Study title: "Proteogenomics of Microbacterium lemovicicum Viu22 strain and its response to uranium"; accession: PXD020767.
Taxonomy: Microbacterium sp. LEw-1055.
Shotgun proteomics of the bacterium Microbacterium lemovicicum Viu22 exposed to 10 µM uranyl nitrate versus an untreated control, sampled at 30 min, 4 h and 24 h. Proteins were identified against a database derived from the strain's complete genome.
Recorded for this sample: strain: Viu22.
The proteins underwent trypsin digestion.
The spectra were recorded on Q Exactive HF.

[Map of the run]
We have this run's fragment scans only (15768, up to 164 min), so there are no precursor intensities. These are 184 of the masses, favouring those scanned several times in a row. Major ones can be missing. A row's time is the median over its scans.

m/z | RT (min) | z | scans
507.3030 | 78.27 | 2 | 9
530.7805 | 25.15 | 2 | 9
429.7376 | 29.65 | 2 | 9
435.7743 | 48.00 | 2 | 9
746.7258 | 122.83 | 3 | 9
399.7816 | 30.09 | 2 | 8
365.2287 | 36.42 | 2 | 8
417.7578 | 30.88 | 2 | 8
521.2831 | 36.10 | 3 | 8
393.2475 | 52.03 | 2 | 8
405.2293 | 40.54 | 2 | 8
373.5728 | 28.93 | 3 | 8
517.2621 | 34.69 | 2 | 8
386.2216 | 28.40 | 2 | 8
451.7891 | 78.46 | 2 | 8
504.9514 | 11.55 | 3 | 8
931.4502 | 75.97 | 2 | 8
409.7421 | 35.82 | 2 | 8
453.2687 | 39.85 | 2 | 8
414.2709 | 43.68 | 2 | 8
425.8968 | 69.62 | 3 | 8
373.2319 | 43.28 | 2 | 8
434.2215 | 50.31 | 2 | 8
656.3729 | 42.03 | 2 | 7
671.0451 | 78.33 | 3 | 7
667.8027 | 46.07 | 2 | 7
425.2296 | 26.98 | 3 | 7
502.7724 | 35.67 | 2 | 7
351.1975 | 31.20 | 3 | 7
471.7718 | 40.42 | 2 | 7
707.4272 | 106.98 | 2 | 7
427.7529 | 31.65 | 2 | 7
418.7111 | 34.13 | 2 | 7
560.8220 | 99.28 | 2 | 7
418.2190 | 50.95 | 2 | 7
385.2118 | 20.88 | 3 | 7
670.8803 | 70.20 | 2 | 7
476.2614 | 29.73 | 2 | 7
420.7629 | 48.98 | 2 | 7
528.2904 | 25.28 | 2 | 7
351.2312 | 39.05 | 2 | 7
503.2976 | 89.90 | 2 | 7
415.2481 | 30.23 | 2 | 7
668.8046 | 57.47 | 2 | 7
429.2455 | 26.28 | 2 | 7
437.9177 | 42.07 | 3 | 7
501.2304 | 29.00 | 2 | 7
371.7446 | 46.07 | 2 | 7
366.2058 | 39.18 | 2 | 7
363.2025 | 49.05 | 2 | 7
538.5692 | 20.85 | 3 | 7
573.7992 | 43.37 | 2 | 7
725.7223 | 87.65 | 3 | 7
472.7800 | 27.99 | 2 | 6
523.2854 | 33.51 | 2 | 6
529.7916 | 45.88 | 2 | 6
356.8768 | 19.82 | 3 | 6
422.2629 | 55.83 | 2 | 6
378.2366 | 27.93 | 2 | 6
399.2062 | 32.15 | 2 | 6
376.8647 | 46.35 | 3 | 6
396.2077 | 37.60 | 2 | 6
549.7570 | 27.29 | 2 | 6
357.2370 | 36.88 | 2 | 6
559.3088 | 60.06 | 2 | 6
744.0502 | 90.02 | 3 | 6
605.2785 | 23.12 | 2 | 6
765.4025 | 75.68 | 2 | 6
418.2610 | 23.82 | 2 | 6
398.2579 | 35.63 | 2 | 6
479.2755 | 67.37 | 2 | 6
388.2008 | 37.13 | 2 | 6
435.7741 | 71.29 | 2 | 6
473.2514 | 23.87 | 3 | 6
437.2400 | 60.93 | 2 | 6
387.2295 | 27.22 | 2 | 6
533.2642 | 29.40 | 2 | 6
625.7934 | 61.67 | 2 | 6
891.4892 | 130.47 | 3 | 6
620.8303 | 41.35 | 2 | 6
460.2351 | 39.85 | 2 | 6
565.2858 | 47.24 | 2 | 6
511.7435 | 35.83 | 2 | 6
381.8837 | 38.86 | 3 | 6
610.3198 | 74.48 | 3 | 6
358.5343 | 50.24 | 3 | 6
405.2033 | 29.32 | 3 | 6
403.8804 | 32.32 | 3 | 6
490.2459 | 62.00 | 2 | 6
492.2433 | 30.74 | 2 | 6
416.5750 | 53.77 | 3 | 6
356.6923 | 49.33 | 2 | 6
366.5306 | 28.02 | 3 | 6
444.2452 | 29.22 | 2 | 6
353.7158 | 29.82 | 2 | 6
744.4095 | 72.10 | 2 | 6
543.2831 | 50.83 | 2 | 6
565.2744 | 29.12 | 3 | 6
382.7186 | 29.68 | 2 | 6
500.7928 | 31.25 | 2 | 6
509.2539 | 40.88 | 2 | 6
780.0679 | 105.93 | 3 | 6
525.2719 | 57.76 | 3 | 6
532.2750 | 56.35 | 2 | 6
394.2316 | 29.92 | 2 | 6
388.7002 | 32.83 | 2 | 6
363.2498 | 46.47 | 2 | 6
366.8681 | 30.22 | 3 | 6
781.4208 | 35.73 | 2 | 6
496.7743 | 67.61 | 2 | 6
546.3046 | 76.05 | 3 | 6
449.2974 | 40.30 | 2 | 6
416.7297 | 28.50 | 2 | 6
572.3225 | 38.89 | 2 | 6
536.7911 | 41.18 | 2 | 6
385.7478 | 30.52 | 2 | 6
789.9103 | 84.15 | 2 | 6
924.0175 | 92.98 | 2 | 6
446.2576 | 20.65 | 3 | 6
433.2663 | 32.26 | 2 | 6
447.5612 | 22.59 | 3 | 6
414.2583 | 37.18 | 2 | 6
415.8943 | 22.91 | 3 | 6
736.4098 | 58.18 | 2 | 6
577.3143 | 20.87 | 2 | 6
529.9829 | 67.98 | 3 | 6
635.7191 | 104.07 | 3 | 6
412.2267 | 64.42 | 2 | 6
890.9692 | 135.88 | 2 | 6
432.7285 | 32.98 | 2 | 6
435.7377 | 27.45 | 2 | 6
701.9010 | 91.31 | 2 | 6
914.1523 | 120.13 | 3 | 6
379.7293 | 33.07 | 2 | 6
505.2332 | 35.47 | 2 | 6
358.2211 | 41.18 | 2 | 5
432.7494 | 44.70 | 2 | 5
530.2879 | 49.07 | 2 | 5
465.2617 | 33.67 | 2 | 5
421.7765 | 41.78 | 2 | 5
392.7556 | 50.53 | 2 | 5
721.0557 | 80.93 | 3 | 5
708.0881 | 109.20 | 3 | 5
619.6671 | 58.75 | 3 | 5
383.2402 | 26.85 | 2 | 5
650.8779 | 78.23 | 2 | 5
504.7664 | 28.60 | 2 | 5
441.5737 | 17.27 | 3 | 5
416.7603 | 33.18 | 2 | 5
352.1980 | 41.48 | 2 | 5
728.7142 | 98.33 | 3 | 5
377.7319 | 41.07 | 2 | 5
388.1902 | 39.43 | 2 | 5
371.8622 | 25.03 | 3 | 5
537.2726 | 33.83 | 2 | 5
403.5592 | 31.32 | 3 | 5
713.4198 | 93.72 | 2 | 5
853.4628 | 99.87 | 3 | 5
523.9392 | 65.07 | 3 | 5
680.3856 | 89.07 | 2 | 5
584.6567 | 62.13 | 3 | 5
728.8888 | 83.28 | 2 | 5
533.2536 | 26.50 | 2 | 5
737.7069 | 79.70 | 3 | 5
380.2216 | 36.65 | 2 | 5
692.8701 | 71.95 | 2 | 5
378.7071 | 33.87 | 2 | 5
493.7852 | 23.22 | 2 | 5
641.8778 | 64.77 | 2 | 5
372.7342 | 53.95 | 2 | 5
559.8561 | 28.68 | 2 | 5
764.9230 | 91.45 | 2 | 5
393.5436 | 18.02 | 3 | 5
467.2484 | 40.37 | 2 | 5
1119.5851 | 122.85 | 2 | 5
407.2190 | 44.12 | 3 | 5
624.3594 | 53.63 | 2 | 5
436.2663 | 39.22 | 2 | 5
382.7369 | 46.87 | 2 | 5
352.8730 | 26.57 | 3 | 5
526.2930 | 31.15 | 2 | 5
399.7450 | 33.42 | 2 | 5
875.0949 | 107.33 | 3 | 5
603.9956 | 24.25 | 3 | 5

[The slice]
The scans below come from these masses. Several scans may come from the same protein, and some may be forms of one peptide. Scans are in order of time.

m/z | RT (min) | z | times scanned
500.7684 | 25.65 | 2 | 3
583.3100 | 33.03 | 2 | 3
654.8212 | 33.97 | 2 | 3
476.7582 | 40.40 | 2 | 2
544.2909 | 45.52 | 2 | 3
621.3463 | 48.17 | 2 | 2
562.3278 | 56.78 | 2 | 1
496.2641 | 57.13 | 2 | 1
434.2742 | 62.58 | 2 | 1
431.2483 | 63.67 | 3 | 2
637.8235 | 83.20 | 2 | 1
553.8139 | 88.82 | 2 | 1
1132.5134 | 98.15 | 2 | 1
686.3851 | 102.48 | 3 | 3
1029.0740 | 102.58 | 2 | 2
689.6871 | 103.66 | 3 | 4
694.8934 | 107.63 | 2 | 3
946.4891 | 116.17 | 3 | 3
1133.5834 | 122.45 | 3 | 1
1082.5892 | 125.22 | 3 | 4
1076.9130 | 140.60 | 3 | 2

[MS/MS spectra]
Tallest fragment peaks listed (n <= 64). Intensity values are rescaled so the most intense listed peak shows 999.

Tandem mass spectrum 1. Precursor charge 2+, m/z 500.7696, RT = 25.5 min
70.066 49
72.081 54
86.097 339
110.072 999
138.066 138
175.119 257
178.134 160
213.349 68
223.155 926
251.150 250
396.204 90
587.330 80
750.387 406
Peak annotations: 175.119 (y1 +R); 587.330 (y6); 750.387 (y7 +Y); 251.150 (b2 +HI); 396.204 (b3-H2O); 223.155 (a2); 86.097 (Imm-L/I); 110.072 (Imm-H)
Candidate: HIYAIGGNR
P(correct): 0.85
Other possibilities: nothing close
From: Xylose transport system permease protein XylH (MTE01_09080, A0A4Y3QJW9, Microbacterium testaceum)

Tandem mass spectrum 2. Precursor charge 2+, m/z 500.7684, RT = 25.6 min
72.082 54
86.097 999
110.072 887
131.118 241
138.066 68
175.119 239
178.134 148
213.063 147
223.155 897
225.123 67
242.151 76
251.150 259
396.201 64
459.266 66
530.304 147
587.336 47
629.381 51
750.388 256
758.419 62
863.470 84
Same precursor as scan 1 and at about the same time. Recurring here: that scan's b2, y1, y6 and y7.
Peak annotations: 175.119 (y1 +R); 587.336 (y6); 750.388 (y7 +Y); 863.470 (y8 +I); 251.150 (b2 +HI); 396.201 (b3-H2O); 223.155 (a2); 242.151 (internal AIG); 86.097 (Imm-L/I); 110.072 (Imm-H)
Candidate: HIYAIGGNR
P(correct): 0.95
Other possibilities: HIYALGGNR (confidence 0.05)
I/L variants: identical fragment masses.
From: Xylose transport system permease protein XylH (MTE01_09080, A0A4Y3QJW9, Microbacterium testaceum)

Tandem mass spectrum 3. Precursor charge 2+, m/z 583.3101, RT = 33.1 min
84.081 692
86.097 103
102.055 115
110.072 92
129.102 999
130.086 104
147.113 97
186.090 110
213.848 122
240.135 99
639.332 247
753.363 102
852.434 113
Peak annotations: 639.332 (y5); 753.363 (y6 +N); 852.434 (y7 +V); 186.090 (b2 +GQ); 84.081 (Imm-K-NH3)
Candidate: GQKVNPYGFR
P(correct): 0.90
Other possibilities: nothing close
From: Small ribosomal subunit protein uS3 (rpsC, A0A2T7WQT6, Microbacterium testaceum)

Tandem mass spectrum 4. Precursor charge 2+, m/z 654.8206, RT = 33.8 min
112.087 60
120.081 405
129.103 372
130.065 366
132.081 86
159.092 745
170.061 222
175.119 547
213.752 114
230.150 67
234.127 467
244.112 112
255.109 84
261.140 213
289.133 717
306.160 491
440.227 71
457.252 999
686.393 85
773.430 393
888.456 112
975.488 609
Peak annotations: 175.119 (y1 +R); 457.252 (y4 +PGQ); 686.393 (y6 +TK); 773.430 (y7 +S); 888.456 (y8 +D); 975.488 (y9 +S); 440.227 (y4-NH3); 306.160 (a2); 230.150 (internal TK); 112.087 (Imm-R-NH3); 120.081 (Imm-F); 159.092 (Imm-W)
Candidate: WFSDSTKPGQR
P(correct): 0.99
Other possibilities: nothing close
From: Small ribosomal subunit protein uS3 (rpsC, A0A2T7WQT6, Microbacterium testaceum)

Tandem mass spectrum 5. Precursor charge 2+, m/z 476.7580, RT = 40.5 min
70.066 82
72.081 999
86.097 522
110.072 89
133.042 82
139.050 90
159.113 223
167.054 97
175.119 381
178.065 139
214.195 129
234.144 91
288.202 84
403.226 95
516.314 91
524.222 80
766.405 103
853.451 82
Peak annotations: 175.119 (y1 +R); 403.226 (y3 +VE); 516.314 (y4 +L); 766.405 (y6 +SY); 853.451 (y7 +S); 159.113 (a2); 72.081 (Imm-V); 86.097 (Imm-L/I)
Candidate: VSSYLVER
P(correct): 0.99
Other possibilities: nothing close

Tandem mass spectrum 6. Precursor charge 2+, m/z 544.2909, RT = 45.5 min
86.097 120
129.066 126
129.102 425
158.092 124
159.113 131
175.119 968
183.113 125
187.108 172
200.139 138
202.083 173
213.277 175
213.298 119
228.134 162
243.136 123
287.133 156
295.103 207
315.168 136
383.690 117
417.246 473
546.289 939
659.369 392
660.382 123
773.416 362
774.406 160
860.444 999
Peak annotations: 175.119 (y1 +R); 417.246 (y3 +IE); 546.289 (y4 +E); 659.369 (y5 +I); 773.416 (y6 +N); 860.444 (y7 +S); 129.066 (b2 +AG); 228.134 (b3 +V); 315.168 (b4 +S); 158.092 (y1-NH3); 287.133 (y2-NH3); 200.139 (a3); 159.113 (internal VS-CO); 187.108 (internal VS); 202.083 (internal SN); 243.136 (internal IE); 86.097 (Imm-L/I)
Candidate: AGVSNIEIER
P(correct): 0.99
Other possibilities: nothing close
From: Small ribosomal subunit protein uS3 (rpsC, A0A2T7WQT6, Microbacterium testaceum)

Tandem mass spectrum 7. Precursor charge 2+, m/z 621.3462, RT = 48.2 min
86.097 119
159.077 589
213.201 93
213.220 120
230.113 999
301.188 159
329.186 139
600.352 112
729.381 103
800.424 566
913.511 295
Peak annotations: 600.352 (y6); 729.381 (y7 +E); 800.424 (y8 +A); 159.077 (b2 +TG); 230.113 (b3 +A); 329.186 (b4 +V); 913.511 (b10); 301.188 (a4); 86.097 (Imm-L/I)
Candidate: TGAVIAETAVGPR
P(correct): 0.99
Other possibilities: nothing close

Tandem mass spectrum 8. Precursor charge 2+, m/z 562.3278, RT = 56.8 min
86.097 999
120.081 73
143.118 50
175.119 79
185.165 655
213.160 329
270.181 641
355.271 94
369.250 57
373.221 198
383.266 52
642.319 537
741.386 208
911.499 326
Peak annotations: 175.119 (y1 +R); 373.221 (y3 +TP); 642.319 (y6 +PGD); 741.386 (y7 +V); 911.499 (y9 +GI); 213.160 (b2 +IV); 270.181 (b3 +G); 383.266 (b4 +I); 185.165 (a2); 355.271 (a4); 369.250 (internal VGIV); 86.097 (Imm-L/I)
Candidate: IVGIVPGDTPR
P(correct): 0.99
Other possibilities: nothing close
From: a variant or close relative of Heme ABC transporter ATP-binding protein (RSA3_01105, A0A147FCB7, Microbacterium testaceum)

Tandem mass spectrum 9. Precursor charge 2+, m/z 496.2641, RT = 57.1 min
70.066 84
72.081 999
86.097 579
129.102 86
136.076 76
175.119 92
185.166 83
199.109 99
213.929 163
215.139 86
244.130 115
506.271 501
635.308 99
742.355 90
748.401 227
Peak annotations: 175.119 (y1 +R); 506.271 (y4 +PFS); 635.308 (y5 +E); 748.401 (y6 +I); 244.130 (b3 +SGV); 70.066 (Imm-P); 72.081 (Imm-V); 86.097 (Imm-L/I)
Candidate: SGVIEPFSR
P(correct): 0.99
Other possibilities: nothing close

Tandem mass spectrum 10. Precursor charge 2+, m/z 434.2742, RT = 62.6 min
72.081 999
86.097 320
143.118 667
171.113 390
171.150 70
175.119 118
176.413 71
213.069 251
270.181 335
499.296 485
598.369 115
Peak annotations: 175.119 (y1 +R); 499.296 (y4 +PNI); 598.369 (y5 +V); 171.113 (b2 +GL); 270.181 (b3 +V); 143.118 (a2); 72.081 (Imm-V); 86.097 (Imm-L/I)
Candidate: GLVVPNIR
P(correct): 0.99
Other possibilities: nothing close

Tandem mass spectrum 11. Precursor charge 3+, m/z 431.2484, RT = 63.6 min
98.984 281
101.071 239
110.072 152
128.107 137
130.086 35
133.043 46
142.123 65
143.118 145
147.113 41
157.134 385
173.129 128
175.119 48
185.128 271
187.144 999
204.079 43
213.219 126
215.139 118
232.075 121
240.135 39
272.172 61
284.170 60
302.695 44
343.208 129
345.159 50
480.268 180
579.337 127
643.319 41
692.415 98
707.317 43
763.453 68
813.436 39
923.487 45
Peak annotations: 175.119 (y1 +R); 272.172 (y2 +P); 343.208 (y3 +A); 480.268 (y4 +H); 579.337 (y5 +V); 692.415 (y6 +L); 763.453 (y7 +A); 923.487 (y8 +C(cam)); 185.128 (b2 +IA); 157.134 (a2); 345.159 (internal LAC(cam)); 110.072 (Imm-H); 133.043 (Imm-C(cam))
Candidate: IALAC(cam)ALVHAPR
P(correct): 0.99
Other possibilities: nothing close

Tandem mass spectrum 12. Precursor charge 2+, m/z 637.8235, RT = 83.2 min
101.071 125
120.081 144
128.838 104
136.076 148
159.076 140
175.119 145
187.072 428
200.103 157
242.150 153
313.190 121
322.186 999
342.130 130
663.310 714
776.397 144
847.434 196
Peak annotations: 175.119 (y1 +R); 322.186 (y2 +F); 663.310 (y5 +PED); 776.397 (y6 +I); 847.434 (y7 +A); 187.072 (b2 +DA); 159.076 (a2); 200.103 (internal QA); 242.150 (internal LQ); 313.190 (internal ALQ); 342.130 (internal PED); 101.071 (Imm-Q); 120.081 (Imm-F)
Candidate: DALQAIPEDFR
P(correct): 0.99
Other possibilities: nothing close

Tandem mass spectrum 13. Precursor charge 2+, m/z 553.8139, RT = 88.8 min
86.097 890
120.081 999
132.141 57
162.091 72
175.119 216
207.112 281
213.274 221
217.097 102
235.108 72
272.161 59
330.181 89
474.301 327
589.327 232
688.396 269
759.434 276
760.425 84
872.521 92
Peak annotations: 175.119 (y1 +R); 474.301 (y4 +SVL); 589.327 (y5 +D); 688.396 (y6 +V); 759.434 (y7 +A); 872.521 (y8 +L); 235.108 (b2 +FS); 217.097 (b2-H2O); 330.181 (b3-H2O); 207.112 (a2); 272.161 (internal SLA); 86.097 (Imm-L/I); 120.081 (Imm-F)
Candidate: FSLAVDSVLR
P(correct): 0.99
Other possibilities: nothing close

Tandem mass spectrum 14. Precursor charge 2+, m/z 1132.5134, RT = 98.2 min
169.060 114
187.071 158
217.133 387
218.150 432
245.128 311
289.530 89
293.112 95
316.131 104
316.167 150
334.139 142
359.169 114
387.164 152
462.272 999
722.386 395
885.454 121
Peak annotations: 218.150 (y2 +AK); 462.272 (y4 +PF); 722.386 (y6 +PY); 885.454 (y7 +Y); 187.071 (b2 +EG); 334.139 (b3 +F); 169.060 (b2-H2O); 316.131 (b3-H2O); 387.164 (b4-H2O); 217.133 (internal PF-CO); 245.128 (internal PF); 293.112 (internal YE); 316.167 (internal PFA)
Candidate: EGFAYYEEKFDYPYPFAK
P(correct): 0.90
Other possibilities: nothing close

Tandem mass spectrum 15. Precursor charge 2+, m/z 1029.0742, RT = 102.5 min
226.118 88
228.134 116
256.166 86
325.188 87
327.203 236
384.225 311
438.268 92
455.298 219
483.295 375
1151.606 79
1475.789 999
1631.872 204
Peak annotations: 1151.606 (y11); 1475.789 (y14 +PQV); 1631.872 (y16 +GV); 327.203 (b4); 483.295 (b6 +VG); 455.298 (a6); 226.118 (internal PQ); 228.134 (internal QV); 256.166 (internal VGV); 325.188 (internal VPQ)
Candidate: VVAGVGVPQVTAVYEASLAAR
P(correct): 0.90
Other possibilities: nothing close
From: a variant or close relative of Inosine-5'-monophosphate dehydrogenase (guaB, A0A147F0E8, Microbacterium testaceum)

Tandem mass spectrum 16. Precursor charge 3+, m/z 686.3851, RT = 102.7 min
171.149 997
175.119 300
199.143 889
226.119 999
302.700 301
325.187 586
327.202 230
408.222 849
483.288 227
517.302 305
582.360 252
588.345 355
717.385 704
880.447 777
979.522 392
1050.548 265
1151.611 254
Same neutral mass as scan 15, at another charge and at about the same time. Shared peaks include that scan's b4, b6 and y11.
Peak annotations: 175.119 (y1 +R); 517.302 (y5); 588.345 (y6 +A); 717.385 (y7 +E); 880.447 (y8 +Y); 979.522 (y9 +V); 1050.548 (y10 +A); 1151.611 (y11 +T); 199.143 (b2 +VV); 327.202 (b4 +AG); 483.288 (b6 +VG); 582.360 (b7 +V); 171.149 (a2); 226.119 (internal PQ); 325.187 (internal VPQ)
Candidate: VVAGVGVPQVTAVYEASLAAR
P(correct): 0.99
Other possibilities: nothing close
From: a variant or close relative of Inosine-5'-monophosphate dehydrogenase (guaB, A0A147F0E8, Microbacterium testaceum)

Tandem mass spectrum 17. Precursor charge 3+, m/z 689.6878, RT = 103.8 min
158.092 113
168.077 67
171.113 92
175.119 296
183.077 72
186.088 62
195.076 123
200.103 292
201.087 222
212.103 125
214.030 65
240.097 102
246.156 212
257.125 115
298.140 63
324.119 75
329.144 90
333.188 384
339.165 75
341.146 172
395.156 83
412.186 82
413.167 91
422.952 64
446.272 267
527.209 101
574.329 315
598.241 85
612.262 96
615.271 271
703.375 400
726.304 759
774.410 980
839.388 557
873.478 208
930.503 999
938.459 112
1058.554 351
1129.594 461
Peak annotations: 175.119 (y1 +R); 246.156 (y2 +A); 333.188 (y3 +S); 446.272 (y4 +L); 574.329 (y5 +Q); 703.375 (y6 +E); 774.410 (y7 +A); 873.478 (y8 +V); 930.503 (y9 +G); 1058.554 (y10 +Q); 1129.594 (y11 +A); 212.103 (b2 +NP); 341.146 (b3 +E); 412.186 (b4 +A); 527.209 (b5 +D); 598.241 (b6 +A); 726.304 (b7 +Q); 839.388 (b8 +L); 938.459 (b9 +V); 158.092 (y1-NH3); 195.076 (b2-NH3); 324.119 (b3-NH3); 395.156 (b4-NH3); 171.113 (internal VA); 183.077 (internal EA-H2O); 186.088 (internal QG); 200.103 (internal AQ); 201.087 (internal EA); 257.125 (internal AQG); 298.140 (internal PEA); 329.144 (internal AEQ); 413.167 (internal PEAD); 612.262 (internal PEADAQ)
Candidate: NPEADAQLVAQGVAEQLSAR
P(correct): 0.99
Other possibilities: nothing close
From: Small ribosomal subunit protein uS3 (rpsC, A0A2T7WQT6, Microbacterium testaceum)

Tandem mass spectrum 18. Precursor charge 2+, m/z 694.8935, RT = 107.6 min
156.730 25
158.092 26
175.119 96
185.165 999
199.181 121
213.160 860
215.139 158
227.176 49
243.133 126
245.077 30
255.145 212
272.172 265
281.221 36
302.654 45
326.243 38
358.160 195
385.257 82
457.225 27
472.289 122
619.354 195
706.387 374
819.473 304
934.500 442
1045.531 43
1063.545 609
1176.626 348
Peak annotations: 175.119 (y1 +R); 272.172 (y2 +P); 385.257 (y3 +L); 472.289 (y4 +S); 619.354 (y5 +F); 706.387 (y6 +S); 819.473 (y7 +L); 934.500 (y8 +D); 1063.545 (y9 +E); 1176.626 (y10 +I); 213.160 (b2 +VL); 326.243 (b3 +I); 158.092 (y1-NH3); 255.145 (y2-NH3); 1045.531 (y9-H2O); 185.165 (a2); 199.181 (internal LI-CO); 215.139 (internal IE-CO); 227.176 (internal LI); 243.133 (internal IE); 245.077 (internal ED); 358.160 (internal IED)
Candidate: VLIEDLSFSLPR
P(correct): 0.99
Other possibilities: nothing close

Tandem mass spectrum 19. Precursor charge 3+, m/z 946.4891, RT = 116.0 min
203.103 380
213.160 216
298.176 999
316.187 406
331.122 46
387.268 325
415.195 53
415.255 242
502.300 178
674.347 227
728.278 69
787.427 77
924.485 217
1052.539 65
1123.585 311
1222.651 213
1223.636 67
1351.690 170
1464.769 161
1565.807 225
Peak annotations: 387.268 (y3 +LVR); 502.300 (y4 +D); 674.347 (y6 +GD); 787.427 (y7 +L); 924.485 (y8 +H); 1052.539 (y9 +Q); 1123.585 (y10 +A); 1222.651 (y11 +V); 1351.690 (y12 +E); 1464.769 (y13 +L); 1565.807 (y14 +T); 203.103 (b2 +TT); 316.187 (b3 +I); 415.255 (b4 +V); 298.176 (b3-H2O); 213.160 (internal IV); 331.122 (internal ESN)
Candidate: TTIVIDGESNEITLEVAQHLGDDLVR
P(correct): 0.99
Other possibilities: nothing close

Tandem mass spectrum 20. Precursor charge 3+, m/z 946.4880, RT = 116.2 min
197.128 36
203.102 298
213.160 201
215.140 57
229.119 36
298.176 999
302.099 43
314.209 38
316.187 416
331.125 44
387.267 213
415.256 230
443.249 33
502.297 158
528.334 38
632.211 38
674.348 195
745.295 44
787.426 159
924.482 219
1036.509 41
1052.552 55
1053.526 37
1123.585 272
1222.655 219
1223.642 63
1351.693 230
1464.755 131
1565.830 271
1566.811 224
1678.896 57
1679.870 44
Same precursor as scan 19 and at about the same time. Recurring here: scan 19's y7, y8, y9, y10, y11, y12, y13 and y14.
Peak annotations: 387.267 (y3 +LVR); 502.297 (y4 +D); 674.348 (y6 +GD); 787.426 (y7 +L); 924.482 (y8 +H); 1052.552 (y9 +Q); 1123.585 (y10 +A); 1222.655 (y11 +V); 1351.693 (y12 +E); 1464.755 (y13 +L); 1565.830 (y14 +T); 1678.896 (y15 +I); 203.102 (b2 +TT); 316.187 (b3 +I); 415.256 (b4 +V); 528.334 (b5 +I); 298.176 (b3-H2O); 197.128 (internal TI-H2O); 213.160 (internal IV); 215.140 (internal TI); 229.119 (internal ID); 302.099 (internal DGE); 314.209 (internal TIV); 331.125 (internal ESN); 443.249 (internal TLEV)
Candidate: TTIVIDGESNEITLEVAQHLGDDLVR
P(correct): 0.99
Other possibilities: nothing close

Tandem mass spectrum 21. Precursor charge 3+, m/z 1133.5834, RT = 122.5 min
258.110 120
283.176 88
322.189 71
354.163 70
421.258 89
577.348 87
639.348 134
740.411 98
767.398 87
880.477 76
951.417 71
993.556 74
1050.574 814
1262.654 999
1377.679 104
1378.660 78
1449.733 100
Peak annotations: 322.189 (y2 +FR); 421.258 (y3 +V); 577.348 (y5 +GV); 740.411 (y6 +Y); 993.556 (y9 +PGV); 1050.574 (y10 +G); 1262.654 (y12 +PD); 1377.679 (y13 +D); 258.110 (internal QE); 283.176 (internal PGK)
Candidate: TQPGKGGEIQLTDALQELAADPDGPGVYGVVFR
P(correct): 0.90
Other possibilities: nothing close

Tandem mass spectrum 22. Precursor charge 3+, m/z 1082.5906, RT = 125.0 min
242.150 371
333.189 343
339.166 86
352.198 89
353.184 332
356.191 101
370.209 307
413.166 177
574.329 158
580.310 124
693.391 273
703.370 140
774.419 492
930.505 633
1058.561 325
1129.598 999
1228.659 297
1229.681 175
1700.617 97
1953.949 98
Against scan 17, this peptide measures about 1178.71 Da heavier. Recurring here: scan 17's y3, y5, y6, y7, y9, y10 and y11.
Peak annotations: 333.189 (y3 +SAR); 574.329 (y5 +QL); 703.370 (y6 +E); 774.419 (y7 +A); 930.505 (y9 +GV); 1058.561 (y10 +Q); 1129.598 (y11 +A); 1228.659 (y12 +V); 242.150 (b2 +QI); 370.209 (b3 +Q); 352.198 (b3-H2O); 353.184 (b3-NH3); 580.310 (b5-NH3); 693.391 (b6-NH3); 356.191 (internal QLN); 413.166 (internal PEAD)
Candidate: QIQLNILEVKNPEADAQLVAQGVAEQLSAR
P(correct): 0.90
Other possibilities: nothing close
From: Small ribosomal subunit protein uS3 (rpsC, A0A2T7WQT6, Microbacterium testaceum)

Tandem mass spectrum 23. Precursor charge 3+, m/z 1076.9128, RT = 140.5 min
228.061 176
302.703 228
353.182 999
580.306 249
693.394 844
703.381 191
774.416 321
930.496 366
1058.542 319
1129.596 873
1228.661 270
Against scan 22, this peptide measures about 17.03 Da lighter. The peaks in common include that scan's y6, y7, y9, y10, y11 and y12. Moved by the same mass: scan 22's b3 to 353.182.
Peak annotations: 703.381 (y6); 774.416 (y7 +A); 930.496 (y9 +GV); 1058.542 (y10 +Q); 1129.596 (y11 +A); 1228.661 (y12 +V); 353.182 (b3 +(pyro)-QIQ); 580.306 (b5 +LN); 693.394 (b6 +I)
Candidate: (pyro)-QIQLNILEVKNPEADAQLVAQGVAEQLSAR
P(correct): 0.90
Other possibilities: nothing close
From: Small ribosomal subunit protein uS3 (rpsC, A0A2T7WQT6, Microbacterium testaceum)

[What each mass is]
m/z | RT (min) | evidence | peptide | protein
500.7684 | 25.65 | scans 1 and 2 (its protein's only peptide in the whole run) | HIYAIGGNR | Xylose transport system permease protein XylH (A0A4Y3QJW9) (rests on one peptide)
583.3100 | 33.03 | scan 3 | GQKVNPYGFR | rpsC
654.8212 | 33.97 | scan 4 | WFSDSTKPGQR | rpsC
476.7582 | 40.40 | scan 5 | VSSYLVER | -
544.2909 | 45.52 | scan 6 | AGVSNIEIER | rpsC
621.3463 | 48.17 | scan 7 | TGAVIAETAVGPR | -
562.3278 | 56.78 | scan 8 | IVGIVPGDTPR | a variant or close relative of Heme ABC transporter ATP-binding protein (A0A147FCB7)
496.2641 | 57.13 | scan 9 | SGVIEPFSR | -
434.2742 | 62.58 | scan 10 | GLVVPNIR | -
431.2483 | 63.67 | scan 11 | IALAC(cam)ALVHAPR | -
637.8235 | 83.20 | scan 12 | DALQAIPEDFR | -
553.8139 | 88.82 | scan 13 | FSLAVDSVLR | -
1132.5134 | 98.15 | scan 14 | EGFAYYEEKFDYPYPFAK | -
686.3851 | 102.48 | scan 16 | VVAGVGVPQVTAVYEASLAAR | a variant or close relative of guaB
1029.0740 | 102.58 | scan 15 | VVAGVGVPQVTAVYEASLAAR | a variant or close relative of guaB
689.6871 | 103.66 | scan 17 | NPEADAQLVAQGVAEQLSAR | rpsC
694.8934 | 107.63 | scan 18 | VLIEDLSFSLPR | -
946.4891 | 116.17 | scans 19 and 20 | TTIVIDGESNEITLEVAQHLGDDLVR | -
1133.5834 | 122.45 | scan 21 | TQPGKGGEIQLTDALQELAADPDGPGVYGVVFR | -
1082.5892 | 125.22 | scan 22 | QIQLNILEVKNPEADAQLVAQGVAEQLSAR | rpsC
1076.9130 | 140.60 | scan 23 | (pyro)-QIQLNILEVKNPEADAQLVAQGVAEQLSAR | rpsC

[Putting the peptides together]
- Scans 3, 4, 6, 17, 22 and 23: 5 peptides of Small ribosomal subunit protein uS3 (rpsC, A0A2T7WQT6, Microbacterium testaceum). These scans cover residues 2-11, 22-32, 54-63 and 102-131 of its 252 residues.